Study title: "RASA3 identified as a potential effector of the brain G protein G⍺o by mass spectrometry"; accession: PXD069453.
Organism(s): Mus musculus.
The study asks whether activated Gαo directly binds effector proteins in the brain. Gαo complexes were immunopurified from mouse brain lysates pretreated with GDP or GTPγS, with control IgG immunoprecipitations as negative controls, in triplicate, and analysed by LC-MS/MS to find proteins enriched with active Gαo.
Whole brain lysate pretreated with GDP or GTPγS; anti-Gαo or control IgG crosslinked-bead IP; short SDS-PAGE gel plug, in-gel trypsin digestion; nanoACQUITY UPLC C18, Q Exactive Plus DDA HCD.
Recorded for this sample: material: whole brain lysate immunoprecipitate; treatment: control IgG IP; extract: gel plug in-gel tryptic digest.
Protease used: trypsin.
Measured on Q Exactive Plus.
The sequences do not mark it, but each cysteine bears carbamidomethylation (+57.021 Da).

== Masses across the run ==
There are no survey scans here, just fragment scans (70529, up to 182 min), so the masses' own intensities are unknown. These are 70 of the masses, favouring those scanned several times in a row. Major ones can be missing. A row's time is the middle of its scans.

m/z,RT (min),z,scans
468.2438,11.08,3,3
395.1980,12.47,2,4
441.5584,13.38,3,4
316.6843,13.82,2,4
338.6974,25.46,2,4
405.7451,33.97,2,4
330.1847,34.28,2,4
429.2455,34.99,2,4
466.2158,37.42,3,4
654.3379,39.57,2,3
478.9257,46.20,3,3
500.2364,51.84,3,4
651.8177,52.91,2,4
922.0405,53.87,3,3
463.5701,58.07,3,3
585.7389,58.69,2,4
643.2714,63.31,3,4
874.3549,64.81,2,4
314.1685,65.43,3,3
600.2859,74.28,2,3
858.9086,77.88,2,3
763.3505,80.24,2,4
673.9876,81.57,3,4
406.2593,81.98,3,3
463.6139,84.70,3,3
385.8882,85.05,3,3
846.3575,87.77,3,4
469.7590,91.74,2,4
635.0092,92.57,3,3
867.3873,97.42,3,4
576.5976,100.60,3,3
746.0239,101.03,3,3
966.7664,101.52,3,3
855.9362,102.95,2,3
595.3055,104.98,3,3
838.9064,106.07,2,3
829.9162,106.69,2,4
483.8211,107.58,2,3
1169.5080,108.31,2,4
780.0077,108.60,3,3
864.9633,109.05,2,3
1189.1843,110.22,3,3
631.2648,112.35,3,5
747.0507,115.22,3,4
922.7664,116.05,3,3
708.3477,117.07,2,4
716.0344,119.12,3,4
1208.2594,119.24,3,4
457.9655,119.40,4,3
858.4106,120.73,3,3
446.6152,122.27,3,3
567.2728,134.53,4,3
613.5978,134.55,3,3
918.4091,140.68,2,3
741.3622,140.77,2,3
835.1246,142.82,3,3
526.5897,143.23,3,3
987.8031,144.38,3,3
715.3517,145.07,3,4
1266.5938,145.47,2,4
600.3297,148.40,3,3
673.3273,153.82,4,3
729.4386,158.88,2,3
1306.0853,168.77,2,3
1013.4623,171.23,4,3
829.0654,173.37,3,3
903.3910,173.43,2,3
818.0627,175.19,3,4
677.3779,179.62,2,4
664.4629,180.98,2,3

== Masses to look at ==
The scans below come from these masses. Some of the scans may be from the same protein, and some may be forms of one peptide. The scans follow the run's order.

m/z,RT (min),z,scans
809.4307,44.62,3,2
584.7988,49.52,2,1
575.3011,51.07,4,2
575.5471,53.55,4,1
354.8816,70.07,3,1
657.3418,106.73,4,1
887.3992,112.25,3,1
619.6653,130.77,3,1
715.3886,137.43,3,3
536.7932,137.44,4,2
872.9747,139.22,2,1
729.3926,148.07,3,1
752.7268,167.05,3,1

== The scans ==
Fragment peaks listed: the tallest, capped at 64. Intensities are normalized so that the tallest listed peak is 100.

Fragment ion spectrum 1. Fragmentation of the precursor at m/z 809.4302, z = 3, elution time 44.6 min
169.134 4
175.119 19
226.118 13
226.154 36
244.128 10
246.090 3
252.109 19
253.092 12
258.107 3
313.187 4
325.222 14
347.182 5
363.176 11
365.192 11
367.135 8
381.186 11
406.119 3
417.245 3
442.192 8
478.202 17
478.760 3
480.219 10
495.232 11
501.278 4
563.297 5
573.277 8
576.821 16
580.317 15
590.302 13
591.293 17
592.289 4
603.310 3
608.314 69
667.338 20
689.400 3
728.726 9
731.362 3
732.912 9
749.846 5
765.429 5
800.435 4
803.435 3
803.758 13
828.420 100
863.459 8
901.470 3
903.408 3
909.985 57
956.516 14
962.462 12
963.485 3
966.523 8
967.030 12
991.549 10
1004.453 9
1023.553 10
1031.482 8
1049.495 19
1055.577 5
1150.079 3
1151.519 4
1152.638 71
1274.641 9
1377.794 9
Proposed peptide: KDHNIPQESPKPVKPQGELER (secure, 99%)
From: Myosin-10 (Myh10, Q5SV64)
Annotated peaks:
169.134 4 ?
175.119 19 y1
226.118 13 b2-18
226.154 36 internal PK
244.128 10 b2
246.090 3 ?
252.109 19 internal HN
253.092 12 internal DH
258.107 3 internal QE
313.187 4 internal SPK
325.222 14 internal KPV
347.182 5 ?
363.176 11 b3-18
365.192 11 internal HNI
367.135 8 internal DHN
381.186 11 b3
406.119 3 ?
417.245 3 y3
442.192 8 internal PQES
478.202 17 b4-17
478.760 3 y8^2
480.219 10 internal DHNI
495.232 11 b4
501.278 4 ?
563.297 5 ?
573.277 8 ?
576.821 16 y10^2
580.317 15 a5
590.302 13 b5-18
591.293 17 b5-17
592.289 4 ?
603.310 3 y5
608.314 69 b5
667.338 20 internal PQESPK
689.400 3 y12^2
728.726 9 ?
731.362 3 y6
732.912 9 y13^2
749.846 5 ?
765.429 5 ?
800.435 4 ?
803.435 3 precursor-18^3
803.758 13 precursor-17^3
828.420 100 y7
863.459 8 ?
901.470 3 y16-17^2
903.408 3 ?
909.985 57 y16^2
956.516 14 y8
962.462 12 b8
963.485 3 ?
966.523 8 y17^2
967.030 12 y17^2 iso1
991.549 10 ?
1004.453 9 ?
1023.553 10 y18^2
1031.482 8 b9-18
1049.495 19 b9
1055.577 5 y9
1150.079 3 ?
1151.519 4 ?
1152.638 71 y10
1274.641 9 b11
1377.794 9 y12

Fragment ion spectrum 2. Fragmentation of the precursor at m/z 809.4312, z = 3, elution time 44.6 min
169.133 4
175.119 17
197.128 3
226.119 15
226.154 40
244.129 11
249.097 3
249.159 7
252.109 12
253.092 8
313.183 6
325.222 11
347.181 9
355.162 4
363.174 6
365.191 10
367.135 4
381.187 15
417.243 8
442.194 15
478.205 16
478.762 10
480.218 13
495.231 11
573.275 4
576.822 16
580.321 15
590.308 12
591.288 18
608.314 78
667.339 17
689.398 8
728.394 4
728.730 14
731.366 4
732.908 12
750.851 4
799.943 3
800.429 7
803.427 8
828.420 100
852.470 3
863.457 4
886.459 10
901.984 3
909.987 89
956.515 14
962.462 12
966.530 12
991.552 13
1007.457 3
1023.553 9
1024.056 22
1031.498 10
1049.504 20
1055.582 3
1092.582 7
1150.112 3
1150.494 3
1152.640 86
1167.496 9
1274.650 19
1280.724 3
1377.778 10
Same precursor as scan 1 and at about the same time. Recurring here: that scan's y10, y10^2, y12, y12^2, y13^2, y16^2, y17^2 and y18^2.
Proposed peptide: KDHNIPQESPKPVKPQGELER (secure, 99%)
From: Myosin-10 (Myh10, Q5SV64)
Annotated peaks:
169.133 4 internal PV-28
175.119 17 y1
197.128 3 internal PV
226.119 15 b2-18
226.154 40 internal PK
244.129 11 b2
249.097 3 ?
249.159 7 ?
252.109 12 internal HN
253.092 8 internal DH
313.183 6 ?
325.222 11 internal KPV
347.181 9 ?
355.162 4 internal PQE
363.174 6 b3-18
365.191 10 internal HNI
367.135 4 internal DHN
381.187 15 b3
417.243 8 y3
442.194 15 internal PQES
478.205 16 b4-17
478.762 10 y8^2
480.218 13 internal DHNI
495.231 11 b4
573.275 4 ?
576.822 16 y10^2
580.321 15 a5
590.308 12 b5-18
591.288 18 b5-17
608.314 78 b5
667.339 17 internal PQESPK
689.398 8 y12^2
728.394 4 y19^3
728.730 14 ?
731.366 4 y6
732.908 12 y13^2
750.851 4 ?
799.943 3 b14^2
800.429 7 ?
803.427 8 precursor-18^3
828.420 100 y7
852.470 3 ?
863.457 4 ?
886.459 10 ?
901.984 3 ?
909.987 89 y16^2
956.515 14 y8
962.462 12 b8
966.530 12 y17^2
991.552 13 ?
1007.457 3 ?
1023.553 9 y18^2
1024.056 22 ?
1031.498 10 b9-18
1049.504 20 b9
1055.582 3 y9
1092.582 7 ?
1150.112 3 ?
1150.494 3 ?
1152.640 86 y10
1167.496 9 ?
1274.650 19 b11
1280.724 3 y11
1377.778 10 y12

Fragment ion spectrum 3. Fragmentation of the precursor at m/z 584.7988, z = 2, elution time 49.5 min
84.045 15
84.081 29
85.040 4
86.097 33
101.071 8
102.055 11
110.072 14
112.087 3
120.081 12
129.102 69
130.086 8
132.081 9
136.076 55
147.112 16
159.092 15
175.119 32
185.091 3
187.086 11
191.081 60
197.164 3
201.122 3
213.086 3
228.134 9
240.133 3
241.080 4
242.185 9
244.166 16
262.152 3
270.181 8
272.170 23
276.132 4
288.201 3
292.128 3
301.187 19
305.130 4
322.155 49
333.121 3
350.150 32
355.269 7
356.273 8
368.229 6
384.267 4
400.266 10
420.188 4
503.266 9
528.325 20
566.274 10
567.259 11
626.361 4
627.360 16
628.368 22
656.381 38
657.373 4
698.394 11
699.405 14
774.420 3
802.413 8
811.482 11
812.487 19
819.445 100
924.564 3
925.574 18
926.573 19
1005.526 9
Proposed peptide: YWYQQKPR (secure, 99%)
From: Immunoglobulin kappa variable 4-68 (Igkv4-68, A0A0B4J1I7)
Annotated peaks:
84.045 15 Q-17 immonium
84.081 29 K-17 immonium
85.040 4 ?
86.097 33 ?
101.071 8 Q immonium
102.055 11 ?
110.072 14 ?
112.087 3 R-17 immonium
120.081 12 ?
129.102 69 ?
130.086 8 ?
132.081 9 ?
136.076 55 Y immonium
147.112 16 ?
159.092 15 W immonium
175.119 32 y1
185.091 3 ?
187.086 11 ?
191.081 60 ?
197.164 3 ?
201.122 3 ?
213.086 3 ?
228.134 9 ?
240.133 3 ?
241.080 4 ?
242.185 9 ?
244.166 16 ?
262.152 3 ?
270.181 8 ?
272.170 23 y2
276.132 4 ?
288.201 3 ?
292.128 3 internal YQ
301.187 19 ?
305.130 4 ?
322.155 49 a2
333.121 3 ?
350.150 32 b2
355.269 7 ?
356.273 8 ?
368.229 6 ?
384.267 4 ?
400.266 10 y3
420.188 4 internal YQQ
503.266 9 y7^2
528.325 20 y4
566.274 10 ?
567.259 11 ?
626.361 4 ?
627.360 16 ?
628.368 22 ?
656.381 38 y5
657.373 4 ?
698.394 11 ?
699.405 14 ?
774.420 3 ?
802.413 8 y6-17
811.482 11 ?
812.487 19 ?
819.445 100 y6
924.564 3 ?
925.574 18 ?
926.573 19 ?
1005.526 9 y7

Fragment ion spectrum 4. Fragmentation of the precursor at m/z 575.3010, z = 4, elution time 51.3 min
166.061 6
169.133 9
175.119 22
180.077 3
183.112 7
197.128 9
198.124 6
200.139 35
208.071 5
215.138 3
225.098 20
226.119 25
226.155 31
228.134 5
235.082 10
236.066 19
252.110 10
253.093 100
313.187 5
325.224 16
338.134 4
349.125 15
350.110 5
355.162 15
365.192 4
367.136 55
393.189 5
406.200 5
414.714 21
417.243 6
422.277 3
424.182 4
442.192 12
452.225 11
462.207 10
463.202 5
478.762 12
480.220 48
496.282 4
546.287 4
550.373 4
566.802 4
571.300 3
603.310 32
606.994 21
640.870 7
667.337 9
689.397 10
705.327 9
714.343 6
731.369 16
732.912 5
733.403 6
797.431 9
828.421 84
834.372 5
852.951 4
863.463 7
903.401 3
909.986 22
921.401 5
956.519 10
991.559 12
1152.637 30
Compared with scan 1, the neutral mass is about 128.09 Da lighter. The peaks in common include that scan's y6, y7, y8, y8^2, y10, y12^2, y13^2 and y16^2. Shifted by that mass: scan 1's b3 to 253.09 (b2 here), b4 to 367.14 (b3 here), b5 to 480.22 (b4 here), b8 to 834.37 (b7 here), b9 to 921.40 (b8 here).
Proposed peptide: DHNIPQESPKPVKPQGELER (secure, 99%)
From: Myosin-10 (Myh10, Q5SV64)
Annotated peaks:
166.061 6 ?
169.133 9 internal PV-28
175.119 22 y1
180.077 3 ?
183.112 7 ?
197.128 9 internal PV
198.124 6 internal PQ-28
200.139 35 internal NI-28
208.071 5 ?
215.138 3 ?
225.098 20 a2
226.119 25 internal PQ
226.155 31 internal PK
228.134 5 internal NI
235.082 10 b2-18
236.066 19 ?
252.110 10 internal HN
253.093 100 b2
313.187 5 internal SPK
325.224 16 internal KPV
338.134 4 ?
349.125 15 b3-18
350.110 5 b3-17
355.162 15 internal PQE
365.192 4 internal HNI
367.136 55 b3
393.189 5 ?
406.200 5 y7-17^2
414.714 21 y7^2
417.243 6 y3
422.277 3 internal PKPV
424.182 4 ?
442.192 12 internal PQES
452.225 11 a4
462.207 10 b4-18
463.202 5 ?
478.762 12 y8^2
480.220 48 b4
496.282 4 ?
546.287 4 y4
550.373 4 internal PKPVK
566.802 4 ?
571.300 3 ?
603.310 32 y5
606.994 21 y16^3
640.870 7 y11^2
667.337 9 internal PQESPK
689.397 10 y12^2
705.327 9 b6
714.343 6 y6-17
731.369 16 y6
732.912 5 y13^2
733.403 6 ?
797.431 9 y14^2
828.421 84 y7
834.372 5 b7
852.951 4 y15-17^2
863.463 7 ?
903.401 3 b8-18
909.986 22 y16^2
921.401 5 b8
956.519 10 y8
991.559 12 ?
1152.637 30 y10

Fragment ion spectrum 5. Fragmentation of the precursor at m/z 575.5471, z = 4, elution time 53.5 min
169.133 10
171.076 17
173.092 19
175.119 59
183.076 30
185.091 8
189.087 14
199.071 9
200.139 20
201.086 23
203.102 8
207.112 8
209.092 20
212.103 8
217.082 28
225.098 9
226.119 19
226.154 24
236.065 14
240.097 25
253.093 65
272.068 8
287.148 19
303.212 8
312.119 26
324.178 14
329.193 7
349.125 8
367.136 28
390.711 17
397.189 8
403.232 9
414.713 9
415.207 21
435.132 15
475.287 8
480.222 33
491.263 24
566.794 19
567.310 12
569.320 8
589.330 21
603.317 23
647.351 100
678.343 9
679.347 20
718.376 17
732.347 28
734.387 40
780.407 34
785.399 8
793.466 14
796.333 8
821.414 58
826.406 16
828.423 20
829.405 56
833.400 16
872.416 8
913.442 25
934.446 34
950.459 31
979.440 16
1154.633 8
Compared with scan 4, this peptide measures about 0.98 Da heavier. Recurring here: that scan's b2, b3, b4, y1 and y5. Shifted by that mass, divided by the ion's charge: that scan's y6 to 732.35, y7 to 829.41, y7^2 to 415.21.
Proposed peptide: DHNIPQESPKPVKPQ[Deamidated]GELER (probable, 85%); or another sequence or form (outside chance, 15%)
From: Myosin-10 (Myh10, Q5SV64)
Annotated peaks:
169.133 10 ?
171.076 17 ?
173.092 19 ?
175.119 59 y1
183.076 30 ?
185.091 8 ?
189.087 14 ?
199.071 9 ?
200.139 20 ?
201.086 23 ?
203.102 8 ?
207.112 8 ?
209.092 20 ?
212.103 8 ?
217.082 28 ?
225.098 9 a2
226.119 19 ?
226.154 24 ?
236.065 14 ?
240.097 25 ?
253.093 65 b2
272.068 8 ?
287.148 19 ?
303.212 8 ?
312.119 26 ?
324.178 14 ?
329.193 7 ?
349.125 8 b3-18
367.136 28 b3
390.711 17 ?
397.189 8 ?
403.232 9 ?
414.713 9 ?
415.207 21 y7^2
435.132 15 ?
475.287 8 ?
480.222 33 b4
491.263 24 ?
566.794 19 ?
567.310 12 ?
569.320 8 ?
589.330 21 ?
603.317 23 y5
647.351 100 ?
678.343 9 ?
679.347 20 ?
718.376 17 ?
732.347 28 y6
734.387 40 ?
780.407 34 ?
785.399 8 ?
793.466 14 ?
796.333 8 ?
821.414 58 ?
826.406 16 ?
828.423 20 ?
829.405 56 y7
833.400 16 ?
872.416 8 ?
913.442 25 ?
934.446 34 ?
950.459 31 ?
979.440 16 ?
1154.633 8 ?

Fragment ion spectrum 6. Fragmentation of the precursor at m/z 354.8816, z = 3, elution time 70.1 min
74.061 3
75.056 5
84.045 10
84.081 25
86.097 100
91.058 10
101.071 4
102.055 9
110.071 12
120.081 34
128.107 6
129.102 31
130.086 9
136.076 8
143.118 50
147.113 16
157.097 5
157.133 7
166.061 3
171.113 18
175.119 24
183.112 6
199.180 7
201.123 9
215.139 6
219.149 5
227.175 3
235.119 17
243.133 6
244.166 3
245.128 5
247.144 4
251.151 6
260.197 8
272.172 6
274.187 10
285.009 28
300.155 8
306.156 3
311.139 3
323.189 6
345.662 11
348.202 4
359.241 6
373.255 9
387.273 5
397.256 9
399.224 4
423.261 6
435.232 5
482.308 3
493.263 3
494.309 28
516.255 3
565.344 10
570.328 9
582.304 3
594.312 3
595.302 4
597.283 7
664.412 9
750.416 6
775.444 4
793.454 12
Proposed peptide: VGIEVAPHLK (secure, 99%)
From: VPS35 endosomal protein-sorting factor-like (Vps35l, Q8BWQ6)
Annotated peaks:
74.061 3 y1^2
75.056 5 ?
84.045 10 E-18 immonium
84.081 25 K-17 immonium
86.097 100 L/I immonium
91.058 10 ?
101.071 4 ?
102.055 9 E immonium
110.071 12 H immonium
120.081 34 ?
128.107 6 ?
129.102 31 a2
130.086 9 y1-17
136.076 8 ?
143.118 50 ?
147.113 16 y1
157.097 5 b2
157.133 7 ?
166.061 3 ?
171.113 18 ?
175.119 24 ?
183.112 6 ?
199.180 7 ?
201.123 9 ?
215.139 6 ?
219.149 5 ?
227.175 3 ?
235.119 17 ?
243.133 6 ?
244.166 3 ?
245.128 5 ?
247.144 4 ?
251.151 6 ?
260.197 8 y2
272.172 6 ?
274.187 10 ?
285.009 28 ?
300.155 8 internal GIE
306.156 3 internal APH
311.139 3 ?
323.189 6 ?
345.662 11 ?
348.202 4 internal PHL
359.241 6 ?
373.255 9 ?
387.273 5 ?
397.256 9 y3
399.224 4 b4
423.261 6 ?
435.232 5 ?
482.308 3 ?
493.263 3 ?
494.309 28 y4
516.255 3 ?
565.344 10 y5
570.328 9 ?
582.304 3 ?
594.312 3 ?
595.302 4 ?
597.283 7 ?
664.412 9 y6
750.416 6 ?
775.444 4 y7-18
793.454 12 y7

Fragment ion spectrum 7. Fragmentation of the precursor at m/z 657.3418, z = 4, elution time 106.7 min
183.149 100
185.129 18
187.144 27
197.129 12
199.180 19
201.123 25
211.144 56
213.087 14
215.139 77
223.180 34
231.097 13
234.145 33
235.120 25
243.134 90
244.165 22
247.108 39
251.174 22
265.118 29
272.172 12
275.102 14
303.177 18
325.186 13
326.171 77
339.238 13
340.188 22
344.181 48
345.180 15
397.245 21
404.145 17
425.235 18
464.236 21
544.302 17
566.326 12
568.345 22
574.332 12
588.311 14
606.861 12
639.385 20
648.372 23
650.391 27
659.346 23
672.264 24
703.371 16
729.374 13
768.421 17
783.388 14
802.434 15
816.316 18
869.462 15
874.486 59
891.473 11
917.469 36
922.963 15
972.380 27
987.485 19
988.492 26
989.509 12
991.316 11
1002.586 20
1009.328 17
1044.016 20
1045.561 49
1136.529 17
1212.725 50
Proposed peptide: LETVPLECGDYHPLKPITVTESK (probable, 90%)
From: VPS35 endosomal protein-sorting factor-like (Vps35l, Q8BWQ6)
Annotated peaks:
183.149 100 ?
185.129 18 ?
187.144 27 ?
197.129 12 ?
199.180 19 ?
201.123 25 ?
211.144 56 ?
213.087 14 ?
215.139 77 a2
223.180 34 ?
231.097 13 ?
234.145 33 y2
235.120 25 ?
243.134 90 b2
244.165 22 ?
247.108 39 ?
251.174 22 ?
265.118 29 ?
272.172 12 ?
275.102 14 ?
303.177 18 ?
325.186 13 ?
326.171 77 b3-18
339.238 13 internal PLK
340.188 22 internal PLE
344.181 48 b3
345.180 15 y3-18
397.245 21 ?
404.145 17 ?
425.235 18 b4-18
464.236 21 y4
544.302 17 ?
566.326 12 ?
568.345 22 ?
574.332 12 ?
588.311 14 ?
606.861 12 y11^2
639.385 20 ?
648.372 23 ?
650.391 27 ?
659.346 23 ?
672.264 24 internal PLECGD
703.371 16 ?
729.374 13 ?
768.421 17 ?
783.388 14 ?
802.434 15 ?
816.316 18 ?
869.462 15 ?
874.486 59 y8
891.473 11 ?
917.469 36 ?
922.963 15 y16^2
972.380 27 ?
987.485 19 y17^2
988.492 26 ?
989.509 12 ?
991.316 11 ?
1002.586 20 y9
1009.328 17 ?
1044.016 20 ?
1045.561 49 ?
1136.529 17 ?
1212.725 50 y11

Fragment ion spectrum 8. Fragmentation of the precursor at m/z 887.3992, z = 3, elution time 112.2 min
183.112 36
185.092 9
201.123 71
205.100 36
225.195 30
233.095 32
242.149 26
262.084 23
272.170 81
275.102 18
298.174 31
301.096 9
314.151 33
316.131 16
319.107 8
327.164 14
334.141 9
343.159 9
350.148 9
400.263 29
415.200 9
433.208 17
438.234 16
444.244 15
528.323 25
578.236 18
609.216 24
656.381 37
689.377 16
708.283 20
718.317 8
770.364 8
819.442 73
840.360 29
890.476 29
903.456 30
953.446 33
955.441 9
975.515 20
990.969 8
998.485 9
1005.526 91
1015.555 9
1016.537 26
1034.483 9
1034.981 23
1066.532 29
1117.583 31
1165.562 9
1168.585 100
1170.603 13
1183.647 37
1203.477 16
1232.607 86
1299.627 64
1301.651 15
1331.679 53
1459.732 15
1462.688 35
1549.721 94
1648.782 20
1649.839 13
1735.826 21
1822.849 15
Against scan 3, the neutral mass is about 1491.59 Da heavier. Shared peaks include scan 3's y2, y3, y4, y5, y6 and y7.
Proposed peptide: VTMTCSASSSVSYMYWYQQKPR (secure, 99%)
From: Immunoglobulin kappa variable 4-68 (Igkv4-68, A0A0B4J1I7)
Annotated peaks:
183.112 36 b2-18
185.092 9 ?
201.123 71 b2
205.100 36 internal TM-28
225.195 30 ?
233.095 32 internal TM
242.149 26 ?
262.084 23 internal TC
272.170 81 y2
275.102 18 ?
298.174 31 ?
301.096 9 internal CSA-18
314.151 33 b3-18
316.131 16 internal TMT-18
319.107 8 internal CSA
327.164 14 ?
334.141 9 internal TMT
343.159 9 ?
350.148 9 internal YW
400.263 29 y3
415.200 9 b4-18
433.208 17 b4
438.234 16 ?
444.244 15 ?
528.323 25 y4
578.236 18 ?
609.216 24 ?
656.381 37 y5
689.377 16 ?
708.283 20 ?
718.317 8 ?
770.364 8 ?
819.442 73 y6
840.360 29 ?
890.476 29 ?
903.456 30 ?
953.446 33 ?
955.441 9 y15^2
975.515 20 ?
990.969 8 y16^2
998.485 9 ?
1005.526 91 y7
1015.555 9 ?
1016.537 26 ?
1034.483 9 y17^2
1034.981 23 ?
1066.532 29 ?
1117.583 31 ?
1165.562 9 ?
1168.585 100 y8
1170.603 13 ?
1183.647 37 ?
1203.477 16 ?
1232.607 86 ?
1299.627 64 y9
1301.651 15 ?
1331.679 53 ?
1459.732 15 ?
1462.688 35 y10
1549.721 94 y11
1648.782 20 y12
1649.839 13 ?
1735.826 21 y13
1822.849 15 y14

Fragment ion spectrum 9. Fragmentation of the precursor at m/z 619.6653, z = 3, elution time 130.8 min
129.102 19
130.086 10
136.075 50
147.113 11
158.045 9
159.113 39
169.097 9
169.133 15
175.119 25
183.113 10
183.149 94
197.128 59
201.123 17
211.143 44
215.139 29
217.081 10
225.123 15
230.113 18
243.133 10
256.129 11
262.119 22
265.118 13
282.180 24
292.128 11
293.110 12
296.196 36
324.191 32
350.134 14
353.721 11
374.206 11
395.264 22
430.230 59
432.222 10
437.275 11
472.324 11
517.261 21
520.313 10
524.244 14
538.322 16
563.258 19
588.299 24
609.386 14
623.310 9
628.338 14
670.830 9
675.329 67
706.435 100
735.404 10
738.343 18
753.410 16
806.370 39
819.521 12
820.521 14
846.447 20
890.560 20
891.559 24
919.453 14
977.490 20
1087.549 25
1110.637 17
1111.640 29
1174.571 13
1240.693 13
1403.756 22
Proposed peptide: QIVLTQSPALMSASPGEK (probable, 95%)
From: Immunoglobulin kappa variable 4-68 (Igkv4-68, A0A0B4J1I7)
Annotated peaks:
129.102 19 y1-18
130.086 10 y1-17
136.075 50 ?
147.113 11 y1
158.045 9 ?
159.113 39 ?
169.097 9 ?
169.133 15 ?
175.119 25 ?
183.113 10 ?
183.149 94 ?
197.128 59 ?
201.123 17 ?
211.143 44 ?
215.139 29 ?
217.081 10 ?
225.123 15 b2-17
230.113 18 ?
243.133 10 ?
256.129 11 internal SPA
262.119 22 ?
265.118 13 ?
282.180 24 internal PAL
292.128 11 ?
293.110 12 ?
296.196 36 ?
324.191 32 b3-17
350.134 14 ?
353.721 11 ?
374.206 11 ?
395.264 22 ?
430.230 59 y4
432.222 10 ?
437.275 11 b4-17
472.324 11 ?
517.261 21 y5
520.313 10 ?
524.244 14 ?
538.322 16 b5-17
563.258 19 ?
588.299 24 y6
609.386 14 ?
623.310 9 ?
628.338 14 ?
670.830 9 ?
675.329 67 y7
706.435 100 ?
735.404 10 ?
738.343 18 ?
753.410 16 b7-17
806.370 39 y8
819.521 12 ?
820.521 14 ?
846.447 20 ?
890.560 20 ?
891.559 24 ?
919.453 14 y9
977.490 20 ?
1087.549 25 y11
1110.637 17 ?
1111.640 29 ?
1174.571 13 y12
1240.693 13 ?
1403.756 22 ?

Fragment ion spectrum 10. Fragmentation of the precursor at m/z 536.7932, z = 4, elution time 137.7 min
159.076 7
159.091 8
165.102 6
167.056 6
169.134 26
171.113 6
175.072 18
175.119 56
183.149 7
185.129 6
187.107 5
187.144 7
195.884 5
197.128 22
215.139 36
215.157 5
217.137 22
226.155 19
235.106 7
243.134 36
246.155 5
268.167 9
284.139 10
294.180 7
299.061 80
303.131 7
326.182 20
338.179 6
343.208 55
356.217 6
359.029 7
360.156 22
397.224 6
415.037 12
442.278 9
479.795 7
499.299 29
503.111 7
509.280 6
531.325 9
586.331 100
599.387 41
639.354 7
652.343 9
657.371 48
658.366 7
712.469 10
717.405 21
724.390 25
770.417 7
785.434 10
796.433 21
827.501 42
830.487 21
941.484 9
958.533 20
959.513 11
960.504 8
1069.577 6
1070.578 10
Proposed peptide: SSPKPWIYLTSNLASGVPAR (secure, 99%)
From: Immunoglobulin kappa variable 4-68 (Igkv4-68, A0A0B4J1I7)
Annotated peaks:
159.076 7 ?
159.091 8 W immonium
165.102 6 ?
167.056 6 ?
169.134 26 ?
171.113 6 ?
175.072 18 b2
175.119 56 y1
183.149 7 ?
185.129 6 ?
187.107 5 ?
187.144 7 ?
195.884 5 ?
197.128 22 ?
215.139 36 ?
215.157 5 ?
217.137 22 ?
226.155 19 ?
235.106 7 ?
243.134 36 ?
246.155 5 y2
268.167 9 internal VPA
284.139 10 ?
294.180 7 ?
299.061 80 ?
303.131 7 internal TSN
326.182 20 y3-17
338.179 6 ?
343.208 55 y3
356.217 6 ?
359.029 7 ?
360.156 22 ?
397.224 6 internal PWI
415.037 12 ?
442.278 9 y4
479.795 7 ?
499.299 29 y5
503.111 7 ?
509.280 6 ?
531.325 9 ?
586.331 100 y6
599.387 41 ?
639.354 7 y7-18
652.343 9 ?
657.371 48 y7
658.366 7 ?
712.469 10 ?
717.405 21 ?
724.390 25 ?
770.417 7 ?
785.434 10 internal PKPWIY
796.433 21 b7
827.501 42 ?
830.487 21 ?
941.484 9 b8-18
958.533 20 ?
959.513 11 b8
960.504 8 ?
1069.577 6 ?
1070.578 10 ?

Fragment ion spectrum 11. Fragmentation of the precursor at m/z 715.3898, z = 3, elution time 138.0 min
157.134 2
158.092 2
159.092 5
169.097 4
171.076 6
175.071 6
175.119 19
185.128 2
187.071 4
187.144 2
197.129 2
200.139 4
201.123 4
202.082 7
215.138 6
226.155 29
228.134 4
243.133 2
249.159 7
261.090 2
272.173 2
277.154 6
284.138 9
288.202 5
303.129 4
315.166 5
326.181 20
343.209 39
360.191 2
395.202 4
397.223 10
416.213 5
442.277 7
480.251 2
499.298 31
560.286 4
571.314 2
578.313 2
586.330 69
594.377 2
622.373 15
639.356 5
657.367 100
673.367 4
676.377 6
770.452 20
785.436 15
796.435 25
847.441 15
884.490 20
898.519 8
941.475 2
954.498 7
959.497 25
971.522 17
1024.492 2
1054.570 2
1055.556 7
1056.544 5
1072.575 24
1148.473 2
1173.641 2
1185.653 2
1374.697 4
Same neutral mass as scan 10, in a different charge state and at about the same time. The peaks in common include scan 10's b7, b8, y1, y3, y4, y5, y6 and y7.
Proposed peptide: SSPKPWIYLTSNLASGVPAR (secure, 99%)
From: Immunoglobulin kappa variable 4-68 (Igkv4-68, A0A0B4J1I7)
Annotated peaks:
157.134 2 internal LA-28
158.092 2 y1-17
159.092 5 W immonium
169.097 4 internal PA
171.076 6 ?
175.071 6 b2
175.119 19 y1
185.128 2 internal LA
187.071 4 ?
187.144 2 internal LT-28
197.129 2 internal VP
200.139 4 internal NL-28
201.123 4 ?
202.082 7 internal SN
215.138 6 internal LT
226.155 29 internal PK
228.134 4 internal NL
243.133 2 ?
249.159 7 internal IY-28
261.090 2 ?
272.173 2 ?
277.154 6 internal IY
284.138 9 internal PW
288.202 5 ?
303.129 4 internal TSN
315.166 5 internal SNL
326.181 20 y3-17
343.209 39 y3
360.191 2 ?
395.202 4 ?
397.223 10 internal PWI
416.213 5 internal LTSN
442.277 7 y4
480.251 2 b8^2
499.298 31 y5
560.286 4 internal PWIY
571.314 2 ?
578.313 2 b10-18^2
586.330 69 y6
594.377 2 ?
622.373 15 internal PKPWI
639.356 5 y7-18
657.367 100 y7
673.367 4 internal PWIYL
676.377 6 ?
770.452 20 y8
785.436 15 internal PKPWIY
796.435 25 b7
847.441 15 ?
884.490 20 y9
898.519 8 ?
941.475 2 ?
954.498 7 y10-17
959.497 25 b8
971.522 17 y10
1024.492 2 ?
1054.570 2 b9-18
1055.556 7 b9-17
1056.544 5 ?
1072.575 24 b9
1148.473 2 ?
1173.641 2 ?
1185.653 2 y12
1374.697 4 b12

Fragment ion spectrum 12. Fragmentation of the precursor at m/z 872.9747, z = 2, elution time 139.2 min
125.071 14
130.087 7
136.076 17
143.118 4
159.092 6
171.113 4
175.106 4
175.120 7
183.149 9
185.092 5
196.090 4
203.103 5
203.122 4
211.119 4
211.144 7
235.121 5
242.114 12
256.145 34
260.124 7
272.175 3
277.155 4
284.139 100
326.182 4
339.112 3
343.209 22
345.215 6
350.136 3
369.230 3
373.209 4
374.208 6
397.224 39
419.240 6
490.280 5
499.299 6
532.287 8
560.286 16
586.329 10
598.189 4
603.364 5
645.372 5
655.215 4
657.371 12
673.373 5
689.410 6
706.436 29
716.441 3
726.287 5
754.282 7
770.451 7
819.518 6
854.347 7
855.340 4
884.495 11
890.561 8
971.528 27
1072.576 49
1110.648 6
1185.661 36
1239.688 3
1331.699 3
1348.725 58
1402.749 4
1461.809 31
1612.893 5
Against scan 10, the neutral mass is about 399.21 Da lighter. The peaks in common include scan 10's y1, y3, y5, y6 and y7. Shifted by that mass: that scan's b7 to 397.22 (b3 here).
Proposed peptide: PWIYLTSNLASGVPAR (secure, 99%)
From: Immunoglobulin kappa variable 4-68 (Igkv4-68, A0A0B4J1I7)
Annotated peaks:
125.071 14 ?
130.087 7 ?
136.076 17 Y immonium
143.118 4 ?
159.092 6 W immonium
171.113 4 ?
175.106 4 ?
175.120 7 y1
183.149 9 ?
185.092 5 ?
196.090 4 ?
203.103 5 ?
203.122 4 ?
211.119 4 ?
211.144 7 ?
235.121 5 ?
242.114 12 ?
256.145 34 a2
260.124 7 ?
272.175 3 ?
277.155 4 internal IY
284.139 100 b2
326.182 4 y3-17
339.112 3 ?
343.209 22 y3
345.215 6 ?
350.136 3 ?
369.230 3 a3
373.209 4 ?
374.208 6 ?
397.224 39 b3
419.240 6 ?
490.280 5 ?
499.299 6 y5
532.287 8 ?
560.286 16 b4
586.329 10 y6
598.189 4 ?
603.364 5 ?
645.372 5 ?
655.215 4 ?
657.371 12 y7
673.373 5 b5
689.410 6 ?
706.436 29 ?
716.441 3 ?
726.287 5 ?
754.282 7 ?
770.451 7 y8
819.518 6 ?
854.347 7 ?
855.340 4 ?
884.495 11 y9
890.561 8 ?
971.528 27 y10
1072.576 49 y11
1110.648 6 ?
1185.661 36 y12
1239.688 3 ?
1331.699 3 y13-17
1348.725 58 y13
1402.749 4 b13
1461.809 31 y14
1612.893 5 ?

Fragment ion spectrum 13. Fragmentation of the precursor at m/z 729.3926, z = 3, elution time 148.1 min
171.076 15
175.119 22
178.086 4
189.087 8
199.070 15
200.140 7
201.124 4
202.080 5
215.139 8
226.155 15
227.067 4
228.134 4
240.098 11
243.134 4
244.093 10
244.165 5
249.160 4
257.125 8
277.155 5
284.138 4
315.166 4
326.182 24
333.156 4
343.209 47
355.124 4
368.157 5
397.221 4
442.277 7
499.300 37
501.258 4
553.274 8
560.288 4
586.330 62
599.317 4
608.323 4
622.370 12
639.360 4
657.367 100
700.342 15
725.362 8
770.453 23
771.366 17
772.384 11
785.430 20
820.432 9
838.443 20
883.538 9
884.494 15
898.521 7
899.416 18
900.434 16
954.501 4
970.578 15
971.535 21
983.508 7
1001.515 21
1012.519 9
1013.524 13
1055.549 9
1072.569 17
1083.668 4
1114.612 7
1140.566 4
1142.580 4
Against scan 11, the neutral mass is about 42.01 Da heavier. The peaks in common include that scan's y3, y4, y5, y6, y7, y8, y9 and y10. Shifted by that mass, divided by the ion's charge: scan 11's b7 to 838.44, b8 to 1001.52, b8^2 to 501.26.
Proposed peptide: [Acetyl]-SSPKPWIYLTSNLASGVPAR (favoured, 80%); or another sequence or form (outside chance, 20%)
From: Immunoglobulin kappa variable 4-68 (Igkv4-68, A0A0B4J1I7), if the peptide is right
Annotated peaks:
171.076 15 ?
175.119 22 y1
178.086 4 ?
189.087 8 a2
199.070 15 b2-18
200.140 7 internal NL-28
201.124 4 ?
202.080 5 internal SN
215.139 8 internal LT
226.155 15 internal PK
227.067 4 ?
228.134 4 internal NL
240.098 11 ?
243.134 4 ?
244.093 10 ?
244.165 5 ?
249.160 4 internal IY-28
257.125 8 ?
277.155 5 internal IY
284.138 4 internal PW
315.166 4 internal SNL
326.182 24 y3-17
333.156 4 ?
343.209 47 y3
355.124 4 ?
368.157 5 ?
397.221 4 internal PWI
442.277 7 y4
499.300 37 y5
501.258 4 b8^2
553.274 8 ?
560.288 4 internal PWIY
586.330 62 y6
599.317 4 b10-18^2
608.323 4 b10^2
622.370 12 internal PKPWI
639.360 4 y7-18
657.367 100 y7
700.342 15 b12-17^2
725.362 8 b6
770.453 23 y8
771.366 17 ?
772.384 11 ?
785.430 20 internal PKPWIY
820.432 9 b7-18
838.443 20 b7
883.538 9 ?
884.494 15 y9
898.521 7 ?
899.416 18 ?
900.434 16 ?
954.501 4 y10-17
970.578 15 ?
971.535 21 y10
983.508 7 ?
1001.515 21 b8
1012.519 9 ?
1013.524 13 ?
1055.549 9 y11-17
1072.569 17 y11
1083.668 4 ?
1114.612 7 ?
1140.566 4 ?
1142.580 4 ?

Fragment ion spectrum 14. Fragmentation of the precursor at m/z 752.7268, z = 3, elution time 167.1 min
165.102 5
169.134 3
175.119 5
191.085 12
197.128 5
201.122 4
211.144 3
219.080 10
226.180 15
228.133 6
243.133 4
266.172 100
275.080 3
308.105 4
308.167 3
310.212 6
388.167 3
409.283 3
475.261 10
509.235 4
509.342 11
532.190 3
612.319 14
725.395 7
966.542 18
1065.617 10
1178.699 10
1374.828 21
Proposed peptide: SMFCNLEPVLVQLIHSVNR (secure, 99%)
From: VPS35 endosomal protein-sorting factor-like (Vps35l, Q8BWQ6)
Annotated peaks:
165.102 5 ?
169.134 3 ?
175.119 5 y1
191.085 12 a2
197.128 5 ?
201.122 4 ?
211.144 3 ?
219.080 10 b2
226.180 15 ?
228.133 6 ?
243.133 4 ?
266.172 100 ?
275.080 3 ?
308.105 4 ?
308.167 3 ?
310.212 6 internal PVL
388.167 3 internal CNL
409.283 3 internal PVLV
475.261 10 y4
509.235 4 ?
509.342 11 ?
532.190 3 ?
612.319 14 y5
725.395 7 y6
966.542 18 y8
1065.617 10 y9
1178.699 10 y10
1374.828 21 y12

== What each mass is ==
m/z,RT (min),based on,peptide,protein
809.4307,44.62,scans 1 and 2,KDHNIPQESPKPVKPQGELER,Myh10
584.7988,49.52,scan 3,YWYQQKPR,Igkv4-68
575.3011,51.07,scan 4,DHNIPQESPKPVKPQGELER,Myh10
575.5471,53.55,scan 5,DHNIPQESPKPVKPQ[Deamidated]GELER,Myh10
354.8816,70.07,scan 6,VGIEVAPHLK,Vps35l
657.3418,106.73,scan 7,LETVPLECGDYHPLKPITVTESK,Vps35l
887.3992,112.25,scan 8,VTMTCSASSSVSYMYWYQQKPR,Igkv4-68
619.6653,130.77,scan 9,QIVLTQSPALMSASPGEK,Igkv4-68
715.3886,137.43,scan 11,SSPKPWIYLTSNLASGVPAR,Igkv4-68
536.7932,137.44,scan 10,SSPKPWIYLTSNLASGVPAR,Igkv4-68
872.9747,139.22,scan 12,PWIYLTSNLASGVPAR,Igkv4-68
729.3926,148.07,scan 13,[Acetyl]-SSPKPWIYLTSNLASGVPAR (uncertain),"Igkv4-68, if the peptide is right"
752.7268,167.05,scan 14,SMFCNLEPVLVQLIHSVNR,Vps35l

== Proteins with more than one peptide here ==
- Scans 1, 2, 4 and 5: 2 peptides of Myosin-10 (Myh10, Q5SV64). These scans cover residues 206-226 of its 2007 residues.
- Scans 3, 8, 9, 10, 11 and 12: 5 peptides of Immunoglobulin kappa variable 4-68 (Igkv4-68, A0A0B4J1I7). These scans cover residues 23-82 of its 117 residues. Scan 13 may belong here too.
- Scans 6, 7 and 14: 3 peptides of VPS35 endosomal protein-sorting factor-like (Vps35l, Q8BWQ6). These scans cover residues 22-44, 342-351 and 662-680 of its 963 residues.